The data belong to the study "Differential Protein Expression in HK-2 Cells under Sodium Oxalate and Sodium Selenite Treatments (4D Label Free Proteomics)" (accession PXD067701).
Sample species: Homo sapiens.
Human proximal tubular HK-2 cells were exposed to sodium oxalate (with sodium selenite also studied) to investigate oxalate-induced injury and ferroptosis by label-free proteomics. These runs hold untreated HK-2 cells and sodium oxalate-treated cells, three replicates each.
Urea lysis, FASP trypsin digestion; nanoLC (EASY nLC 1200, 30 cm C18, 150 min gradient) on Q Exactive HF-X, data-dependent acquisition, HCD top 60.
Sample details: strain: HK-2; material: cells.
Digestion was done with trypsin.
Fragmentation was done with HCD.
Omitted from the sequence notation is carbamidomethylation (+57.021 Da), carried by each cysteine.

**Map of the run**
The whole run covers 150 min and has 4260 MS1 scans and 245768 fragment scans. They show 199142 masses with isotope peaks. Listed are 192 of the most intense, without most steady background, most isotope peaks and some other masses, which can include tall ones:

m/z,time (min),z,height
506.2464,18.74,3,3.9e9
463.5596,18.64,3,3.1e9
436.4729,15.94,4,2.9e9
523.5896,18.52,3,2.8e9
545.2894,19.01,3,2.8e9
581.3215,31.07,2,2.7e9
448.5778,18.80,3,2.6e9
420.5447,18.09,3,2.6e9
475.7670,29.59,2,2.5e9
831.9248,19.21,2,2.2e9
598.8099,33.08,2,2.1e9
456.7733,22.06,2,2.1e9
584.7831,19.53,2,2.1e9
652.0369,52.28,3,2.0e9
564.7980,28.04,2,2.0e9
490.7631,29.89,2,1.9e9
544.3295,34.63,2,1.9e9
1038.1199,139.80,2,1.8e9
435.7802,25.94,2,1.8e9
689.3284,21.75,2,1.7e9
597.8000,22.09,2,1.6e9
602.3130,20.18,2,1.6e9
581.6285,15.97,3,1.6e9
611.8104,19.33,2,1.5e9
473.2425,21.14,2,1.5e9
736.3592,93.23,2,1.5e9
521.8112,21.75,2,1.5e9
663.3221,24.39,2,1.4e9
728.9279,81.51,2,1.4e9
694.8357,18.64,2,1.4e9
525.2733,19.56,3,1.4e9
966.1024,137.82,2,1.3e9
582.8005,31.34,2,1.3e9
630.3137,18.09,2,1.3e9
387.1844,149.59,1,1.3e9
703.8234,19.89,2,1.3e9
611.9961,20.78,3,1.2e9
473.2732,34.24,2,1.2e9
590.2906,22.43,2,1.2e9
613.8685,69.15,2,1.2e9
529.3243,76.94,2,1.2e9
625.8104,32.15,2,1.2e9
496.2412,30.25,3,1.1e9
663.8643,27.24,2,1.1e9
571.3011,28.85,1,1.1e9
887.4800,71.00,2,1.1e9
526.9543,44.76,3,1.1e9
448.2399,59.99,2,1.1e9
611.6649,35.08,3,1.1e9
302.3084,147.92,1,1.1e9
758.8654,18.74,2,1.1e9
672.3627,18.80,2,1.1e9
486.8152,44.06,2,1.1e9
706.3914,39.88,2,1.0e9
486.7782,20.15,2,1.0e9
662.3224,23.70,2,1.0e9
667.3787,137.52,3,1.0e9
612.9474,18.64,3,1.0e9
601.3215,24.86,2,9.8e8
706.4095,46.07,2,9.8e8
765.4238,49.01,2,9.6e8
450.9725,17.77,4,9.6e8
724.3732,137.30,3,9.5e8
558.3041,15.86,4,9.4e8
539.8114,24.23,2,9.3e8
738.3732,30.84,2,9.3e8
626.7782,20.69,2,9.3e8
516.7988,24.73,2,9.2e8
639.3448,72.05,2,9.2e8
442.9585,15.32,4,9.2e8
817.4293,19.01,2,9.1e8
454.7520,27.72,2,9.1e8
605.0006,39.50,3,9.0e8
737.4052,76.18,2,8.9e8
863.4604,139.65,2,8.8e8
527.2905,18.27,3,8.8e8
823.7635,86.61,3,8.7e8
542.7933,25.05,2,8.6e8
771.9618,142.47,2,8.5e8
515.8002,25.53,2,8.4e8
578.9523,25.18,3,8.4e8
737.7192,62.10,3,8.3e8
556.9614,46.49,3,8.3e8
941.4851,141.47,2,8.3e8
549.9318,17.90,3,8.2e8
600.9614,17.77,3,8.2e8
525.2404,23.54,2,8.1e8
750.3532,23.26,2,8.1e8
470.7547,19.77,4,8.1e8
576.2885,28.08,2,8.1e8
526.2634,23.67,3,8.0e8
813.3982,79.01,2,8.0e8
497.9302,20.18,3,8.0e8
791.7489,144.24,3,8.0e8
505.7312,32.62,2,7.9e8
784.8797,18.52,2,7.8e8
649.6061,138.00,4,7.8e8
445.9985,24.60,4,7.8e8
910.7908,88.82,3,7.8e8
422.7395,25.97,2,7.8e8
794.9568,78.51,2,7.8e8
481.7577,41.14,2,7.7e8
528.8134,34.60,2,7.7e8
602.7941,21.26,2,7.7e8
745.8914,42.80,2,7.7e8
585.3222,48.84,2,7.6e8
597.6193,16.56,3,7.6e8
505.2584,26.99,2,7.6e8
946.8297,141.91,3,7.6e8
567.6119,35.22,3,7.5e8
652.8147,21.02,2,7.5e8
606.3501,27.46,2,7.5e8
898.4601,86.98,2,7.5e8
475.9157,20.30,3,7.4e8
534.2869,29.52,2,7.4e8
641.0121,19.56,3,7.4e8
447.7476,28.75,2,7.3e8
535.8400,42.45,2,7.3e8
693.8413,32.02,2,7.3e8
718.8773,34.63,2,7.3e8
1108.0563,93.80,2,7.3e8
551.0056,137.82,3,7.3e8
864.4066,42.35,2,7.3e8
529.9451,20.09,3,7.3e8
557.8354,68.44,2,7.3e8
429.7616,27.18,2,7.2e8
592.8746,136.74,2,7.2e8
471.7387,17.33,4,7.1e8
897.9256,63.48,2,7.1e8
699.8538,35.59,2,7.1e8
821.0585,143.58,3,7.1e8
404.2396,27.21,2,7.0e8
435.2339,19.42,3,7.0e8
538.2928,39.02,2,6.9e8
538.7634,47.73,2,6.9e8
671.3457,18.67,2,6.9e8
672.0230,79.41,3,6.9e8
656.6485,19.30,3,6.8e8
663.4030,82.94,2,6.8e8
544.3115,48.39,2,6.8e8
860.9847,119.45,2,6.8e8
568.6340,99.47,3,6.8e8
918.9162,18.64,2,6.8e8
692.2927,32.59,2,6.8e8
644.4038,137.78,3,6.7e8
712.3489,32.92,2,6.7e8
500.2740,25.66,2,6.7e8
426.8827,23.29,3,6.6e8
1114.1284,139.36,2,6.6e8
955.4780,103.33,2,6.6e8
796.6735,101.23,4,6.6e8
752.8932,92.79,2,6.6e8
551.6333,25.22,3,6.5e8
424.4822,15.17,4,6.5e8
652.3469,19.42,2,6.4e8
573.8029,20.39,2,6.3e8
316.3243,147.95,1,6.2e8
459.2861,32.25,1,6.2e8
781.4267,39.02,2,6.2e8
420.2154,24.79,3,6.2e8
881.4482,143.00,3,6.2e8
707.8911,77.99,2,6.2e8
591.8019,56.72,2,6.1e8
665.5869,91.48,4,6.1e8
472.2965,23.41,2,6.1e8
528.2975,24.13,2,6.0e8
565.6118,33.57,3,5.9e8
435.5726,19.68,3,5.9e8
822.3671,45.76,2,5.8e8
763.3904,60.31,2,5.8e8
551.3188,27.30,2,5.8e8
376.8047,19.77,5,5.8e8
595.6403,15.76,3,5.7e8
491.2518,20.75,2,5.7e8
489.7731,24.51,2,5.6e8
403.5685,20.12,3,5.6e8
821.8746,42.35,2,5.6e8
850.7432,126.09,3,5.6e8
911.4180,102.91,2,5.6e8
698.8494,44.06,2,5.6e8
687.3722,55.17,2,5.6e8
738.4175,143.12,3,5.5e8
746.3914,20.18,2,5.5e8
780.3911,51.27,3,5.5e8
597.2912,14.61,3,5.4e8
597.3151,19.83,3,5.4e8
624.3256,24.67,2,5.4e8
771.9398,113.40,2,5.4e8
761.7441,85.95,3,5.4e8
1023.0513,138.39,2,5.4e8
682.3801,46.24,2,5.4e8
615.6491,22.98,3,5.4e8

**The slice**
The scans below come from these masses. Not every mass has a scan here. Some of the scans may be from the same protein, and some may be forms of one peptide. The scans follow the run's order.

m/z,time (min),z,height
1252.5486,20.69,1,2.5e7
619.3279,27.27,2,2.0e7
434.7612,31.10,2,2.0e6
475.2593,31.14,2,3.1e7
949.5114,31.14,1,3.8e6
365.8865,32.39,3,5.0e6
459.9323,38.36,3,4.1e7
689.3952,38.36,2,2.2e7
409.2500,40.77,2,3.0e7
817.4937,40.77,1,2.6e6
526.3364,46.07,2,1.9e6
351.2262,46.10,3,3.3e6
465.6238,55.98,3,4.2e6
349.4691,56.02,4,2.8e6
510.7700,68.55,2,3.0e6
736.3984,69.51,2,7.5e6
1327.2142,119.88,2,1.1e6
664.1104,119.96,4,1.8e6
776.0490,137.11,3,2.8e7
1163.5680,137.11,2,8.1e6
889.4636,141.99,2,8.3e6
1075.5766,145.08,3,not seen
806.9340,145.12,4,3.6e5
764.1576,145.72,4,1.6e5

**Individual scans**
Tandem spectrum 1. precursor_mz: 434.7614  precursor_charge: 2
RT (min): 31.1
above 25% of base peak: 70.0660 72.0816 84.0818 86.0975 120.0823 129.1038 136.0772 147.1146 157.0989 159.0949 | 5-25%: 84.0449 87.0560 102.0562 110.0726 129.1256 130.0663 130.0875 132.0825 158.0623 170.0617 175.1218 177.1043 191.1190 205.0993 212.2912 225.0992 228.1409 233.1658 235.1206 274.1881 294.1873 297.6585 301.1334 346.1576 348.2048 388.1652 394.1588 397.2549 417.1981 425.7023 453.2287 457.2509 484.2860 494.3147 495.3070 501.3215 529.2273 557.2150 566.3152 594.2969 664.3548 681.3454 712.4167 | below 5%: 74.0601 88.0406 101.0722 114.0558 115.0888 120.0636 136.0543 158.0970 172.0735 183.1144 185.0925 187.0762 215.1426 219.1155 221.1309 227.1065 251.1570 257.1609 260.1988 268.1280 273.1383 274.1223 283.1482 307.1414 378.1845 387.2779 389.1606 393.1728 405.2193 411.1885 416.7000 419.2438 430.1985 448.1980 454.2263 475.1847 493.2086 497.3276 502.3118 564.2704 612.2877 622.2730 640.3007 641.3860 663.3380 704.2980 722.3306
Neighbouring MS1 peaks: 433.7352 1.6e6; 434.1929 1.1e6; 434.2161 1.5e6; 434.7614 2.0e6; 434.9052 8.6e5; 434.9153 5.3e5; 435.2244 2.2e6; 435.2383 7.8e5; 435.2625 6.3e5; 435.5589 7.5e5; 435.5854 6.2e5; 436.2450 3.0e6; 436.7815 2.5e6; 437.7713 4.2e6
Identified fragments: 70.07 immonium P, 72.08 immonium V, 84.08 immonium K-17, 86.10 immonium L/I, 110.07 immonium H, 120.08 immonium F, 129.10 a2, 130.09 y1-17, 147.11 y1, 157.10 b2, 191.12 AF-28 internal, 219.12 AF internal, 228.14 b3, 235.12 PH internal, 260.20 y2, 348.20 y6-17^2, 397.25 y3, 453.23 AFPH internal, 494.31 y4, 641.39 y5, 712.42 y6
Rank 1: GVAFPHIK [80%] or none of these [20%]

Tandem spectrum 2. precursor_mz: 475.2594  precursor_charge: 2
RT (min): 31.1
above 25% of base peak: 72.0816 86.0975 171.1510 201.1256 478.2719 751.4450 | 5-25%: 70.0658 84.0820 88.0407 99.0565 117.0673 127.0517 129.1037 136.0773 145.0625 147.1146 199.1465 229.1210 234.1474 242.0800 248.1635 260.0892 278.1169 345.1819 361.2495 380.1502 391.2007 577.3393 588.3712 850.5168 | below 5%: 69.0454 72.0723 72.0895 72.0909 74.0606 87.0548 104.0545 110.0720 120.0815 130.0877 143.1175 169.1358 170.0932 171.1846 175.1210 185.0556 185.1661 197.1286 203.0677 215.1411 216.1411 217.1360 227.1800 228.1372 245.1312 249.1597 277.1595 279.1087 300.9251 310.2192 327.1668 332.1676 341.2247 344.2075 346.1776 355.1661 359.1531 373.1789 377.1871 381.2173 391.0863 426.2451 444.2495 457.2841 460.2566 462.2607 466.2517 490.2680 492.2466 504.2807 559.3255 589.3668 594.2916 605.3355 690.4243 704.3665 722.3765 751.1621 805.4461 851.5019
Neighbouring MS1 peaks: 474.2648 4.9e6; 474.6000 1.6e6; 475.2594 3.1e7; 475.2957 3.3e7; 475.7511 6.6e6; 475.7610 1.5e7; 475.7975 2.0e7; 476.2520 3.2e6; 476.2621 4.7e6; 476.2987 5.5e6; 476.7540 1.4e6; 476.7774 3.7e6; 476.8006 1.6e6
Identified fragments: 70.07 immonium P, 72.08 immonium V, 84.08 immonium K-17, 86.10 immonium L/I, 88.04 immonium D, 117.07 a2, 120.08 immonium F, 127.05 b2-18, 129.10 y1-18, 130.09 y1-17, 145.06 b2, 147.11 y1, 169.14 VP-28 internal, 197.13 VP internal, 201.13 DI-28 internal, 203.07 SD internal, 217.14 PF-28 internal, 229.12 DI internal, 234.15 y2, 242.08 b3-18, 245.13 PF internal, 260.09 b3, 345.18 a4, 355.17 b4-18, 373.18 b4, 381.22 y3, 457.28 IVPF internal, 460.26 y4-18, 466.25 precursor-18^2, 478.27 y4, 559.33 y5-18, 577.34 y5, 690.42 y6, 805.45 y7
Rank 1: GSDIVPFSK [99%]

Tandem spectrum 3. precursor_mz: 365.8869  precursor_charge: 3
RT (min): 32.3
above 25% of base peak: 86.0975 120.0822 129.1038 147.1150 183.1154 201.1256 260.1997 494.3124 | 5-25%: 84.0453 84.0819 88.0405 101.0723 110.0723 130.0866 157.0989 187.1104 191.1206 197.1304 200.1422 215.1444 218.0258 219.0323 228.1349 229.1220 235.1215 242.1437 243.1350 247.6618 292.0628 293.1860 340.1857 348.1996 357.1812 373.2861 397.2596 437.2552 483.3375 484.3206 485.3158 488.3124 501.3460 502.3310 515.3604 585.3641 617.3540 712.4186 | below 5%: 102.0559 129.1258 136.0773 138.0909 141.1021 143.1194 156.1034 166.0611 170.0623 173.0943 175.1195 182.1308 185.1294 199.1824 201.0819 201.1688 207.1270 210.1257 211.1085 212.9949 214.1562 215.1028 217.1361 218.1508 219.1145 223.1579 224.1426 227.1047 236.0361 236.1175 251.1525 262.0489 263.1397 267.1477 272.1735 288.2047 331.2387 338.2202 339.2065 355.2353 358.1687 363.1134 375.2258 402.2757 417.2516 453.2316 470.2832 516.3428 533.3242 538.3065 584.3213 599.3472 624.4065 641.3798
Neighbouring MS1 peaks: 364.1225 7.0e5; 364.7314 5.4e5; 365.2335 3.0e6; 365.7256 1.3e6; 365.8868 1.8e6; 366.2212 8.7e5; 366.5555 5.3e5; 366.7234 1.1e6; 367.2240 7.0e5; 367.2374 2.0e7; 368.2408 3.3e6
Identified fragments: 84.05 immonium Q-17, 84.08 immonium K-17, 86.10 immonium L/I, 101.07 a1, 110.07 immonium H, 120.08 immonium F, 129.10 y1-18, 130.09 y1-17, 147.12 y1, 200.14 a2, 210.13 b2-18, 211.11 b2-17, 228.13 b2, 247.66 y4^2, 260.20 y2, 267.15 b3-18, 348.20 y6-17^2, 397.26 y3, 437.26 b5-18, 453.23 AFPH internal, 494.31 y4, 584.32 b6-18, 641.38 y5, 712.42 y6
Rank 1: QVGVAFPHIK [99%]

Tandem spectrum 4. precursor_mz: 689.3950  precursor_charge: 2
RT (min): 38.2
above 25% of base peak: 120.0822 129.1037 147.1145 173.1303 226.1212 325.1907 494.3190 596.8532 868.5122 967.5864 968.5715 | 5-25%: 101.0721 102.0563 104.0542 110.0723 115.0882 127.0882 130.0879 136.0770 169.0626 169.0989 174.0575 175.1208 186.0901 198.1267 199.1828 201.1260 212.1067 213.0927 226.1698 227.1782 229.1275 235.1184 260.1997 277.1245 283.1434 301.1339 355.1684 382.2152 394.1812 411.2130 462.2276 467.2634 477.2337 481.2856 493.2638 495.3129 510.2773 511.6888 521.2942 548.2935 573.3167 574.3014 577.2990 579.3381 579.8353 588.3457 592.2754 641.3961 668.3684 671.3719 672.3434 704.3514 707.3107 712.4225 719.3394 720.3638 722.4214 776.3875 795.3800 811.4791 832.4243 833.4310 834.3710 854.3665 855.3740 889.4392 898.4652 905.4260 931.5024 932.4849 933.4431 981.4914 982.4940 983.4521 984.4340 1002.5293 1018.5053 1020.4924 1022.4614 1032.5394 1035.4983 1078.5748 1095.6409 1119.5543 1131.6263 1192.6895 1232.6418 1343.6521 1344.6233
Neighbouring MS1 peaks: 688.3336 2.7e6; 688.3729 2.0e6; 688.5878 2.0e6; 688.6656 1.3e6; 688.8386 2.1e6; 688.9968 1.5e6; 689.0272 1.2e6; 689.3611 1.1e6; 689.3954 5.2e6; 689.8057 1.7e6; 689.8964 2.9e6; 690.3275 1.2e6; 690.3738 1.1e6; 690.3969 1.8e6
Against scan 3, the neutral mass is about 282.14 Da heavier. The peaks in common include that scan's y1, y2, y4 and y6. Shifted by that mass: scan 3's b2 to 510.28 (b5 here).
Identified fragments: 101.07 immonium Q, 110.07 immonium H, 120.08 immonium F, 129.10 y1-18, 130.09 y1-17, 147.11 y1, 169.06 b2-17, 186.09 b2, 260.20 y2, 283.14 b3, 325.19 PQV internal, 382.22 PQVG internal, 394.18 b4-17, 481.29 PQVGV internal, 494.32 y4, 510.28 b5, 588.35 y11-17^2, 596.85 y11^2, 712.42 y6, 868.51 y8, 967.59 y9, 1095.64 y10, 1192.69 y11
Rank 1: ANPQVGVAFPHIK [99%]

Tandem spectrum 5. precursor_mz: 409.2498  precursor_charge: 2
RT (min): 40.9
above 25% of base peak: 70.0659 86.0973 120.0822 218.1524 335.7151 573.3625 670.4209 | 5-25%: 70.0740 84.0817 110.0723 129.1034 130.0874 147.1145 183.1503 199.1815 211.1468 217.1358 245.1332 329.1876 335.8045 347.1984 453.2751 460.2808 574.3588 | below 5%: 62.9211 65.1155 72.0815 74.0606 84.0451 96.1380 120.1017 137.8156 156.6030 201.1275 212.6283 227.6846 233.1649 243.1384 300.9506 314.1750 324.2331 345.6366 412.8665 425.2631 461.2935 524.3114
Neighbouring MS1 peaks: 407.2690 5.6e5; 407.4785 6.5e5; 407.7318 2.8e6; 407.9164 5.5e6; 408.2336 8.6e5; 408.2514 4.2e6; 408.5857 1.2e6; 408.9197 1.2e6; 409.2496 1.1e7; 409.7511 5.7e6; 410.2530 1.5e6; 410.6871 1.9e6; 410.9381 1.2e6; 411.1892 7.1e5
Identified fragments: 70.07 immonium P, 84.05 immonium E-18, 84.08 immonium K-17, 86.10 immonium L/I, 120.08 immonium F, 129.10 y1-18, 130.09 y1-17, 147.11 y1, 183.15 PL-28 internal, 201.13 y2-17, 211.15 PL internal, 217.14 a2, 218.15 y2, 243.14 IE internal, 245.13 b2, 314.18 IEA internal, 324.23 PLI internal, 329.19 y3-18, 335.72 y6^2, 347.20 y3, 453.28 PLIE internal, 460.28 y4, 524.31 PLIEA internal, 573.36 y5, 670.42 y6
Rank 1: FPLIEAK [99%]

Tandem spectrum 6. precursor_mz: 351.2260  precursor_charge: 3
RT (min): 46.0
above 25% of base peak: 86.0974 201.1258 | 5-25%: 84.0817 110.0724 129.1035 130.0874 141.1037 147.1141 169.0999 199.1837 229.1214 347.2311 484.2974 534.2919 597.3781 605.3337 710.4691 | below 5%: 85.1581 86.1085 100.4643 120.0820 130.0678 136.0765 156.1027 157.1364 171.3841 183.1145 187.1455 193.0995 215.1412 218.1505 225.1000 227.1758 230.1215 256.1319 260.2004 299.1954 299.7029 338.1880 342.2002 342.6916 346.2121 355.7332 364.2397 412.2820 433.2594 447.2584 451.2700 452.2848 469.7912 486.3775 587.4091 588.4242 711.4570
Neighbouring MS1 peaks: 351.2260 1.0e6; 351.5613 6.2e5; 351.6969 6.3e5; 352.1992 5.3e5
Identified fragments: 84.08 immonium K-17, 86.10 immonium L/I, 110.07 immonium H, 129.10 y1-18, 130.09 y1-17, 147.11 y1, 199.18 II-28 internal, 201.13 a2, 225.10 HS internal, 227.18 II internal, 229.12 b2, 260.20 y2, 299.20 y5^2, 338.19 IHS internal, 342.20 b3, 347.23 y3, 355.73 y6^2, 364.24 IIH internal, 412.28 y7^2, 451.27 IIHS internal, 469.79 y8^2, 484.30 y4, 597.38 y5, 710.47 y6
Rank 1: LDIIIHSLK [99%]

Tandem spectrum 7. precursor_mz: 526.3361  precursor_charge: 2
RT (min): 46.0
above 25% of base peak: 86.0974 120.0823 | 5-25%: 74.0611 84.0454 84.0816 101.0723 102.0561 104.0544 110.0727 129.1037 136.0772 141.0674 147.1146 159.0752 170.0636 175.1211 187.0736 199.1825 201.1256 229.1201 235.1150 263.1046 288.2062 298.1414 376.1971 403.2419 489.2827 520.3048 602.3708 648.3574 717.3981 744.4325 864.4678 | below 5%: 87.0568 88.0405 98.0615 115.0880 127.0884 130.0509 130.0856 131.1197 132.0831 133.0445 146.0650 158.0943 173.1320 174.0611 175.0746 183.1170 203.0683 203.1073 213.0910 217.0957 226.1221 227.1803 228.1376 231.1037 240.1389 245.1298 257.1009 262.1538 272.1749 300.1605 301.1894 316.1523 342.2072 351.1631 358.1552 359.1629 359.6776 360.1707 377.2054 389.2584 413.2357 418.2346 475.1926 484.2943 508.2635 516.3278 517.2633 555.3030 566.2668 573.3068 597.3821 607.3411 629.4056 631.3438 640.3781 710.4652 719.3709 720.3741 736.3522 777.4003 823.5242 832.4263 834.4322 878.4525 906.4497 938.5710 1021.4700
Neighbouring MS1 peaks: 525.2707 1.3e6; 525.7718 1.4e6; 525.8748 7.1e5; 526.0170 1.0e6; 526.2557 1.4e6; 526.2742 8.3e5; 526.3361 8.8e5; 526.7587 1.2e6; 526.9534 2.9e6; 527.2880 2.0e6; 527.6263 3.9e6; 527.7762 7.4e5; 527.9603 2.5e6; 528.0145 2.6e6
Same neutral mass as scan 6, at another charge and at about the same time. The peaks in common include scan 6's b2, b3, y1, y4, y5 and y6.
Identified fragments: 84.08 immonium K-17, 86.10 immonium L/I, 88.04 immonium D, 110.07 immonium H, 129.10 y1-18, 130.09 y1-17, 147.11 y1, 201.13 a2, 229.12 b2, 342.21 b3, 484.29 y4, 597.38 y5, 710.47 y6, 938.57 y8
Rank 1: LDIIIHSLK [70%] or none of these [30%]

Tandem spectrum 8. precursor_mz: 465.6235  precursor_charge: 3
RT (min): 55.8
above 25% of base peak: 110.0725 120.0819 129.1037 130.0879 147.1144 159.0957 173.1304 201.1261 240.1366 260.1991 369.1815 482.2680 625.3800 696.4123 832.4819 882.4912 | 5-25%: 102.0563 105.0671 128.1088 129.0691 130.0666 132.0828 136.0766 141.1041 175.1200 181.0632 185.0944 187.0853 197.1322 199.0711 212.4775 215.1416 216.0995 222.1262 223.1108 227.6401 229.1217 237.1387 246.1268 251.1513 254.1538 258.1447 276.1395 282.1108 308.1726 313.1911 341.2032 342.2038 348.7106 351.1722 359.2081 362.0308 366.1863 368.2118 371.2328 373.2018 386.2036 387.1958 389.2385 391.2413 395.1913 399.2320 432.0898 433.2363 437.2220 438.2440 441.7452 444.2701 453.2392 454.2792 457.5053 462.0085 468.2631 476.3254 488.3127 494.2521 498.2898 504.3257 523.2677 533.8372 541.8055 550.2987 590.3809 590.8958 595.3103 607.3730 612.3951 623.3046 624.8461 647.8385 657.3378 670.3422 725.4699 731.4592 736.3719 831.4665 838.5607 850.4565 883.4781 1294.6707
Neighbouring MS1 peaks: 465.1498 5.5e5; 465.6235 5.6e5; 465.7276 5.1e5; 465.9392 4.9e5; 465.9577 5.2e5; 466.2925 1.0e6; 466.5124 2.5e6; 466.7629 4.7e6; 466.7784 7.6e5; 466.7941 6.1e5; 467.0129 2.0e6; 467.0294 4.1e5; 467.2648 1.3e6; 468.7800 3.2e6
Identified fragments: 110.07 immonium H, 129.10 y1-18, 130.09 y1-17, 147.11 y1, 199.07 b2-17, 216.10 b2, 476.33 y8^2, 533.84 y9^2, 590.38 y10^2, 612.40 y5, 725.47 y6, 838.56 y7
Rank 1: SQLDIIIHSLKK [98%]

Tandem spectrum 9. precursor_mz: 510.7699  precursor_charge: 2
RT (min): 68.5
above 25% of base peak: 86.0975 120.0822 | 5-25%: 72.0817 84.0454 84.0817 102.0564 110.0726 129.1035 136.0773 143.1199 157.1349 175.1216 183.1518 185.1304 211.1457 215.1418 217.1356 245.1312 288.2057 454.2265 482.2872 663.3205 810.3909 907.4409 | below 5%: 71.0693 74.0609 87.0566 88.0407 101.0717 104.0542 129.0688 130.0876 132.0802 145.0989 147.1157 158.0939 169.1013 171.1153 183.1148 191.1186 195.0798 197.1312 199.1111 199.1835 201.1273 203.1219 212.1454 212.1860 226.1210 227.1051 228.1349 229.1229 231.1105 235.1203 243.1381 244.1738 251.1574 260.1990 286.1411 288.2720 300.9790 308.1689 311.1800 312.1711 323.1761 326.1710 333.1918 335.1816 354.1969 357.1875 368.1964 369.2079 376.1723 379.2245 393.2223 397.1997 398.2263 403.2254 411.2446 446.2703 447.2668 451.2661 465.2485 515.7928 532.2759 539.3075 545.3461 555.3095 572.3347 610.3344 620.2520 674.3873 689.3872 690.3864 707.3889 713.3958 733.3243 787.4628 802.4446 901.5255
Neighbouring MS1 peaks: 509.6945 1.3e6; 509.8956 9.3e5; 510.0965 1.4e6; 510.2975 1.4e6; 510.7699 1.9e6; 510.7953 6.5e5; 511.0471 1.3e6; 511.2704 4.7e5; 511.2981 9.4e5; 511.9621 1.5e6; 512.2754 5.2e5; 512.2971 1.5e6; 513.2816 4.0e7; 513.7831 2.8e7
Identified fragments: 84.05 immonium E-18, 86.10 immonium L/I, 88.04 immonium D, 102.06 immonium E, 104.05 immonium M, 120.08 immonium F, 158.09 y1-17, 175.12 y1, 183.15 a2, 211.15 b2, 217.14 PF-28 internal, 245.13 PF internal, 288.21 y2, 376.17 PFM internal, 403.23 y3, 454.23 y7^2, 532.28 y4, 663.32 y5, 733.32 b6, 810.39 y6, 907.44 y7
Rank 1: LPFMEDLR [99%]

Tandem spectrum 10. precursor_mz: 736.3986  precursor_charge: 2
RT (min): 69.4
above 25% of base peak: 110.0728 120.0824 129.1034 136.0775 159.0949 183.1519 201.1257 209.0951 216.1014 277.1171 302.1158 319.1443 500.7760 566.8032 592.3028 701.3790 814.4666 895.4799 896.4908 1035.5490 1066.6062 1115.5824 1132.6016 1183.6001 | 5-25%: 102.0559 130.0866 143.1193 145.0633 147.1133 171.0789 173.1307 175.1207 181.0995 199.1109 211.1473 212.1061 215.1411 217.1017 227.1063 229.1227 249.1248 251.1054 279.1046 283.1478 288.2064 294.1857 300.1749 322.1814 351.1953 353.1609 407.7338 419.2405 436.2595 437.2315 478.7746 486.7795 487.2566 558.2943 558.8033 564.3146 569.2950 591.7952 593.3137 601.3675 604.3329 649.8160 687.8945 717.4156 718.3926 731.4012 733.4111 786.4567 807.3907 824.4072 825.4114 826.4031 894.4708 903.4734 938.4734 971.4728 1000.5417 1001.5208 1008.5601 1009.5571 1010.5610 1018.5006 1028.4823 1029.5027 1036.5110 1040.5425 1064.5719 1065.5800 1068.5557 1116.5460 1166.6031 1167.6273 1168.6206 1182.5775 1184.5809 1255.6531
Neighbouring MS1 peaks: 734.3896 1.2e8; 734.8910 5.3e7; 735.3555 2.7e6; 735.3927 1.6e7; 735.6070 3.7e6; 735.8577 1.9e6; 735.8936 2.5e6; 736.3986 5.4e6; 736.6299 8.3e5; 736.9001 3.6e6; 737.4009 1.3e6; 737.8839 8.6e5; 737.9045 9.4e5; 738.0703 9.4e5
Identified fragments: 102.06 a1, 110.07 immonium H, 159.09 immonium W, 199.11 a2, 209.10 b2-18, 227.11 b2, 302.12 y2-17, 319.14 y2, 322.18 b3-18, 419.24 b4-18, 436.26 PPIQ internal, 437.23 HIW internal, 558.29 y9-17^2, 566.80 y9^2, 569.30 y4, 701.38 PPIQQH internal, 717.42 PIQQHI internal, 825.41 y6, 1018.50 y8-17, 1035.55 y8, 1040.54 b9, 1115.58 y9-17, 1132.60 y9
Rank 1: EPLPPIQQHIWN [99%]

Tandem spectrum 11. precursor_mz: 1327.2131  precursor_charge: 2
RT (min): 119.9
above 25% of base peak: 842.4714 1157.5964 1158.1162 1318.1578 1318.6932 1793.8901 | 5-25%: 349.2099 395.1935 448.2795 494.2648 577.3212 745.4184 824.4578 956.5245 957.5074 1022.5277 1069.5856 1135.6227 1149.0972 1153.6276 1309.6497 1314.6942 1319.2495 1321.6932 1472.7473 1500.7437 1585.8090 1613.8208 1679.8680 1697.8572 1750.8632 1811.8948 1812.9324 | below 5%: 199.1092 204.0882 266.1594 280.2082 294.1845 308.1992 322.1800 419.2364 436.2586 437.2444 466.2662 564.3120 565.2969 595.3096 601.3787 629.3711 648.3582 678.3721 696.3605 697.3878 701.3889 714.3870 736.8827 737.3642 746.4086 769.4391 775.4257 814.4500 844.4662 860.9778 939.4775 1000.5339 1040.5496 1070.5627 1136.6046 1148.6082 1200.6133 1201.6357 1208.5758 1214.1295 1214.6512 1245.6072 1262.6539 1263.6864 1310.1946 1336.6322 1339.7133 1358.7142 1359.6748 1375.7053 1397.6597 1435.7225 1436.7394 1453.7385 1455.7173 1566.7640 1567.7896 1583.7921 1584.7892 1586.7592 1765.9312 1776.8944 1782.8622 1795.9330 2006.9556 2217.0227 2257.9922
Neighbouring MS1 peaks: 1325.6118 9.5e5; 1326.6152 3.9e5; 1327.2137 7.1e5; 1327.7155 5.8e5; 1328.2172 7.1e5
Against scan 10, the neutral mass is about 1181.63 Da heavier. Shared peaks include scan 10's b9. Shifted by that mass, divided by the ion's charge: that scan's y2 to 1500.74 (y13 here), y9^2 to 1157.60 (y20^2 here).
Identified fragments: 199.11 a2, 322.18 b3-18, 349.21 y3, 395.19 PPAE internal, 419.24 b4-18, 437.24 b4, 448.28 y4, 564.31 PPIQQ internal, 577.32 y5, 595.31 PPAEVT internal, 629.37 b6-18, 648.36 y6, 745.42 y7, 775.43 b7, 824.46 y8-18, 842.47 y8, 939.48 y9-17, 1022.53 b9-18, 1040.55 b9, 1069.59 y10, 1135.62 b10-18, 1136.60 b10-17, 1148.61 y20-18^2, 1149.10 y20-17^2, 1153.63 b10, 1157.60 y20^2, 1200.61 y11, 1214.13 y21^2, 1245.61 b22-17^2, 1262.65 y22^2, 1314.69 y12, 1318.16 precursor-18^2, 1318.69 precursor-17^2, 1321.69 b11-18, 1339.71 b11, 1435.72 b12-18, 1436.74 b12-17, 1453.74 b12, 1500.74 y13, 1566.76 b13-18, 1567.79 b13-17, 1584.79 b13, 1613.82 y14, 1679.87 b14-18, 1697.86 b14, 1750.86 y15, 1793.89 b15-18, 1811.89 b15
Rank 1: EPLPPIQQHIWNMLNPPAEVTTK [99%]

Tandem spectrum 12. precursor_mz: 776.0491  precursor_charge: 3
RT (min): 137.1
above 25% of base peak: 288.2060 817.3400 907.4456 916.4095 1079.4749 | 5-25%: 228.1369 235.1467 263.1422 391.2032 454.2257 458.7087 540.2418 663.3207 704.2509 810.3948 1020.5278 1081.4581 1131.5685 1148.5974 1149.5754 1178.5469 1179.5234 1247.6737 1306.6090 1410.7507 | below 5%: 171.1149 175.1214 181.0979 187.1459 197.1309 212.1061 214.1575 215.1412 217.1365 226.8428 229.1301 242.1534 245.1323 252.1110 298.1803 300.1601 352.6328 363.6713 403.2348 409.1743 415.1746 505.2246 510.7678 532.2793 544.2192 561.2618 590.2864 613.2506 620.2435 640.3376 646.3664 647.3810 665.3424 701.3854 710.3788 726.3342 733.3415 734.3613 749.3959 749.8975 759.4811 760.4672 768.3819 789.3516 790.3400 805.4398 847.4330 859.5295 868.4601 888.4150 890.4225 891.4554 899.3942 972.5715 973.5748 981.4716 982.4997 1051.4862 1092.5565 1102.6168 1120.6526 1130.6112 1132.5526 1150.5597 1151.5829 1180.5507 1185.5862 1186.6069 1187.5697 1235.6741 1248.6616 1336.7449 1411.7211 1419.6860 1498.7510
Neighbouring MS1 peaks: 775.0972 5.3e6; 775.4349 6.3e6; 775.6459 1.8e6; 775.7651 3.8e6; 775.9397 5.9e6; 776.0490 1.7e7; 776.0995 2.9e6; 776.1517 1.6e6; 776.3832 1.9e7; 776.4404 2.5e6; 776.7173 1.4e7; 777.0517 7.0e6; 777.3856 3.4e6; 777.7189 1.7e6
Against scan 9, the neutral mass is about 1305.60 Da heavier. Recurring here: that scan's y1, y2, y3, y4, y5, y6, y7 and y7^2.
Identified fragments: 175.12 y1, 214.16 QL-28 internal, 217.14 PF-28 internal, 228.14 VQ internal, 235.15 VY-28 internal, 242.15 QL internal, 245.13 PF internal, 252.11 b2, 263.14 VY internal, 288.21 y2, 352.63 b5^2, 391.20 YVQ internal, 403.23 y3, 409.17 b6^2, 415.17 b3, 454.23 y7^2, 458.71 b7^2, 510.77 y8^2, 532.28 y4, 540.24 b8^2, 544.22 b4, 620.24 PFMED internal, 663.32 y5, 704.25 b5, 810.39 y6, 817.34 b6, 888.42 a7, 890.42 y7-17, 899.39 b7-17, 907.45 y7, 916.41 b7, 1020.53 y8, 1051.49 a8, 1079.47 b8, 1131.57 y9-17, 1148.60 y9, 1178.55 b9, 1247.67 y10, 1306.61 b10, 1419.69 b11, 1498.75 b12-18
Rank 1: HNYECLVYVQLPFMEDLR [99%]

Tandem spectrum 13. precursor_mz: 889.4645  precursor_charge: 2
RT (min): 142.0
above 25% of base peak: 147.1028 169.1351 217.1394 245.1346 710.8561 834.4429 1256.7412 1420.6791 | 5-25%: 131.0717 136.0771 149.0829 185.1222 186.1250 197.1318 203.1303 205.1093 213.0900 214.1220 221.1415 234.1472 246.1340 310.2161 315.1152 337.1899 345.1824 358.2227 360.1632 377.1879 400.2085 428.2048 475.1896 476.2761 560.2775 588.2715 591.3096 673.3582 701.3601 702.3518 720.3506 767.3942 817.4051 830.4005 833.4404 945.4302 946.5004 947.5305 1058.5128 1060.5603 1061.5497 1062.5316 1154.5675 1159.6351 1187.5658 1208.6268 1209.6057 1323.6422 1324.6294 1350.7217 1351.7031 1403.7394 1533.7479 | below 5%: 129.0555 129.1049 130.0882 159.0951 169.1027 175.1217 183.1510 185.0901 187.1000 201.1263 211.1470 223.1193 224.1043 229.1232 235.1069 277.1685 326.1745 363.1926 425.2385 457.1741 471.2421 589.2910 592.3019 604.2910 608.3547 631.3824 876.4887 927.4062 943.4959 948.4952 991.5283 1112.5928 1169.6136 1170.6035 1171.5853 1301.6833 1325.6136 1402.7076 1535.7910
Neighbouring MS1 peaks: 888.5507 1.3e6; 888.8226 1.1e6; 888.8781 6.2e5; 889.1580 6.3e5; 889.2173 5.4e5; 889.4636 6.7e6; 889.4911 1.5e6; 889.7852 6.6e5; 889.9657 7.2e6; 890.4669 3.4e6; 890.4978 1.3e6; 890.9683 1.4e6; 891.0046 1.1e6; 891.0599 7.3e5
Identified fragments: 129.10 y1-18, 130.09 y1-17, 217.14 a2, 234.15 y2, 245.13 b2, 326.17 LPD internal, 345.18 y3-18, 358.22 b3, 363.19 y3, 475.19 PDFD internal, 476.28 y4, 588.27 PDFDL internal, 591.31 y5, 701.36 PDFDLL internal, 702.35 y6-18, 710.86 y12^2, 720.35 y6, 767.39 y13^2, 833.44 y7, 946.50 y8, 1061.55 y9, 1169.61 b10-18, 1208.63 y10, 1323.64 y11, 1402.71 y12-18, 1420.68 y12
Rank 1: LMLPDFDLLEDIESK [99%]

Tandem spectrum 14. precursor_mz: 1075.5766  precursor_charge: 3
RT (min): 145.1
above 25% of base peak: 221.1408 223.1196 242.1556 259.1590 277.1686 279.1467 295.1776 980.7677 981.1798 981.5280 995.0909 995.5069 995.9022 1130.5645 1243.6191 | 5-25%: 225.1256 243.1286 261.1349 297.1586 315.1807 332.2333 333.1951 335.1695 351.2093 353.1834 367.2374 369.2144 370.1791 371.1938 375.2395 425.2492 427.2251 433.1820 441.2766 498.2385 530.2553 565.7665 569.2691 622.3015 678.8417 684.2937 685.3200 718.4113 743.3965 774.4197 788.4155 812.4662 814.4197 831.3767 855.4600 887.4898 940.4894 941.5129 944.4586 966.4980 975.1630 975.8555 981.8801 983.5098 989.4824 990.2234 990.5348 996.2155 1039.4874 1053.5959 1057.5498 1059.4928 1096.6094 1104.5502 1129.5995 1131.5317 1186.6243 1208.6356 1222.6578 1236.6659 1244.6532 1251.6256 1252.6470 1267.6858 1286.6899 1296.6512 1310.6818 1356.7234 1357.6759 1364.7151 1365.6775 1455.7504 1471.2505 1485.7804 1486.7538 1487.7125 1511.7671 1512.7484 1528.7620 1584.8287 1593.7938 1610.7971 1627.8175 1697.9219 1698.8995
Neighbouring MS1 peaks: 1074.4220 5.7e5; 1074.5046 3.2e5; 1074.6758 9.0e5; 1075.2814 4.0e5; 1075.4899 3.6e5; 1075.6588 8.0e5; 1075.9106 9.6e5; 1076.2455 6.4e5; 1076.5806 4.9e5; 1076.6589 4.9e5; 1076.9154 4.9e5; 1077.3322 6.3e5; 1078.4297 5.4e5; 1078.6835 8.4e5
Identified fragments: 225.13 b2-17, 375.24 y3, 718.41 y6, 814.42 y14^2, 855.46 y7, 966.50 y8-17, 983.51 y8, 1096.61 y9, 1243.62 y22^2, 1310.68 y11, 1511.77 y13-17, 1528.76 y13, 1610.80 y14-17, 1627.82 y14
Rank 1: IQPGSQQADFLDALIVSMDVIQHETIGK(carb)K [25%] or IQPGSQQADFLDALIVSMDVIQHETIGKK(carb) [15%] or none of these [60%]

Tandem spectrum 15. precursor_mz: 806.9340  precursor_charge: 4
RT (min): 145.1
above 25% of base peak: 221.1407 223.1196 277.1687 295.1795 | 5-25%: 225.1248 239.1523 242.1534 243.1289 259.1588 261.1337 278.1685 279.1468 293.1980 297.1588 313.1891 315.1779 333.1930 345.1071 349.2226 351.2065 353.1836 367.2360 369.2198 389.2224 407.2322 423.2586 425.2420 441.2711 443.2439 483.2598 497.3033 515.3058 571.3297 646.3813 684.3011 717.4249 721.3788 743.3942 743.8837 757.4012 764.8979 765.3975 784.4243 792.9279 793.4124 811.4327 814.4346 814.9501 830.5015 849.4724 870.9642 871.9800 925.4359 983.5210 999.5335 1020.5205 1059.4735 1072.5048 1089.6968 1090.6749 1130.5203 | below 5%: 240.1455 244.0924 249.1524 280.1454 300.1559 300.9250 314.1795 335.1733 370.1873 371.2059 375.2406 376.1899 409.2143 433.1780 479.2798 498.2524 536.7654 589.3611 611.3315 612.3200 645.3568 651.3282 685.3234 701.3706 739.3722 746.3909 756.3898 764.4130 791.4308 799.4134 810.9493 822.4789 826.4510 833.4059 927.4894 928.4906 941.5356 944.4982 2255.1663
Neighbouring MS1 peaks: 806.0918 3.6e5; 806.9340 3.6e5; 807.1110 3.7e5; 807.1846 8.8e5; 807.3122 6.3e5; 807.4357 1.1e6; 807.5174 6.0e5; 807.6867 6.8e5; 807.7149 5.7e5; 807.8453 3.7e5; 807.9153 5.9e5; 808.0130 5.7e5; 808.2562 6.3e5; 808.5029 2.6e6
Identified fragments: 225.12 b2-17, 240.15 y6^3, 242.15 b2, 375.24 y3, 483.26 b5, 589.36 y5, 701.37 y6-17, 721.38 y12^2, 739.37 b7, 756.39 y13-17^2, 764.90 y13^2, 765.40 y13^2+i, 814.43 y14^2, 870.96 y15^2, 925.44 b9, 983.52 y8, 1072.50 b10
Rank 1: IQPGSQQADFLDALIVSMDVIQHETIGK(carb)K [20%] or IQPGSQQADFLDALIVSMDVIQHETIGKK(carb) [15%] or none of these [65%]

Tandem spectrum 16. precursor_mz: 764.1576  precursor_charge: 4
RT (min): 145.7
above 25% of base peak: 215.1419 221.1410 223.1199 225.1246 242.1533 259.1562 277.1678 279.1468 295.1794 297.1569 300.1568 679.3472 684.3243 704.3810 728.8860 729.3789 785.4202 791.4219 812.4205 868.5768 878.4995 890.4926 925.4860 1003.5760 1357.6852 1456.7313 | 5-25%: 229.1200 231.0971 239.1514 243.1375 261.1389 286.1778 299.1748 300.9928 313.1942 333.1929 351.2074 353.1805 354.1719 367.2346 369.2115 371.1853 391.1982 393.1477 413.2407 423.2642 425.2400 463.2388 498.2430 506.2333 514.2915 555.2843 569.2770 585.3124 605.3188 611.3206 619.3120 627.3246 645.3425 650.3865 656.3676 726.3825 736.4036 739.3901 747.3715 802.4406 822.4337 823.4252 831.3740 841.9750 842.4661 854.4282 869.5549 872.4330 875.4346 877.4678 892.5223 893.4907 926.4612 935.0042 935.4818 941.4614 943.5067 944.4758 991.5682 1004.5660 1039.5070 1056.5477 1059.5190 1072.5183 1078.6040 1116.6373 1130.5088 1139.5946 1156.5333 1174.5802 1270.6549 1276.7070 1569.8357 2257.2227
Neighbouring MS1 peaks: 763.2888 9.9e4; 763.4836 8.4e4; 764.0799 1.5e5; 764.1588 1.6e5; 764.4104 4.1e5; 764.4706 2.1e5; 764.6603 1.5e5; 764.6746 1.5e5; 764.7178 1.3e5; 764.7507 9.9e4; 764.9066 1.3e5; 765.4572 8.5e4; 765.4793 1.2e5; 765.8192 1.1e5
Identified fragments: 225.12 b2-17, 242.15 b2, 300.16 LDA internal, 413.24 LDAL internal, 585.31 y16^3, 611.32 b6, 627.32 y11-17^2, 679.35 y12^2, 728.89 y13^2, 739.39 b7, 785.42 y14^2, 812.42 y7, 841.98 y15^2, 877.47 y16^2, 926.46 y17-17^2, 935.00 y17^2, 1056.55 y19-17^2, 1072.52 b10, 1139.59 y10, 1270.65 y11, 1357.69 y12, 1456.73 y13, 1569.84 y14
Rank 1: IQPGSQQADFLDALIVSMDVIQHETIGK [90%]

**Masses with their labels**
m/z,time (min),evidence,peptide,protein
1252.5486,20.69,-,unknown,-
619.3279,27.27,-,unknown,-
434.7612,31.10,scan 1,GVAFPHIK (uncertain),"XRCC5, if the peptide is right"
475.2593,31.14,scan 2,GSDIVPFSK,XRCC5
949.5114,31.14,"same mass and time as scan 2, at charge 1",GSDIVPFSK,XRCC5
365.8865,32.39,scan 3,QVGVAFPHIK,XRCC5
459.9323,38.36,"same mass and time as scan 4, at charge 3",ANPQVGVAFPHIK,XRCC5
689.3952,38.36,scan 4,ANPQVGVAFPHIK,XRCC5
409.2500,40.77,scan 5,FPLIEAK,XRCC5
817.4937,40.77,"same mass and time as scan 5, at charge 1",FPLIEAK,XRCC5
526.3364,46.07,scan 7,LDIIIHSLK (uncertain),"XRCC5, if the peptide is right"
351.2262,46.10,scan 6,LDIIIHSLK,XRCC5
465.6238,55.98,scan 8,SQLDIIIHSLKK,XRCC5
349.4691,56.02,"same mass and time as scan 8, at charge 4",SQLDIIIHSLKK,XRCC5
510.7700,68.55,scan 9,LPFMEDLR,XRCC5
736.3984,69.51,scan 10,EPLPPIQQHIWN,XRCC5
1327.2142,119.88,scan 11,EPLPPIQQHIWNMLNPPAEVTTK,XRCC5
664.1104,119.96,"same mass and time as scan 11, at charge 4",EPLPPIQQHIWNMLNPPAEVTTK,XRCC5
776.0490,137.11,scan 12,HNYECLVYVQLPFMEDLR,XRCC5
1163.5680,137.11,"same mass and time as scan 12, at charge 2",HNYECLVYVQLPFMEDLR,XRCC5
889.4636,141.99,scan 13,LMLPDFDLLEDIESK,XRCC5
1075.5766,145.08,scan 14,IQPGSQQADFLDALIVSMDVIQHETIGK(carb)K (only a guess),"XRCC5, if the peptide is right"
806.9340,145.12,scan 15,IQPGSQQADFLDALIVSMDVIQHETIGK(carb)K (only a guess),"XRCC5, if the peptide is right"
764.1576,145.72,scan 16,IQPGSQQADFLDALIVSMDVIQHETIGK,XRCC5

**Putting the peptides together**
- Scans 2, 3, 4, 5, 6, 8, 9, 10, 11, 12, 13 and 16: 12 peptides of X-ray repair cross-complementing protein 5 (XRCC5, P13010). These scans cover residues 83-125, 145-156, 317-325, 401-431, 503-525 and 537-543 of its 732 residues. Scans 1, 7, 14 and 15 may belong here too.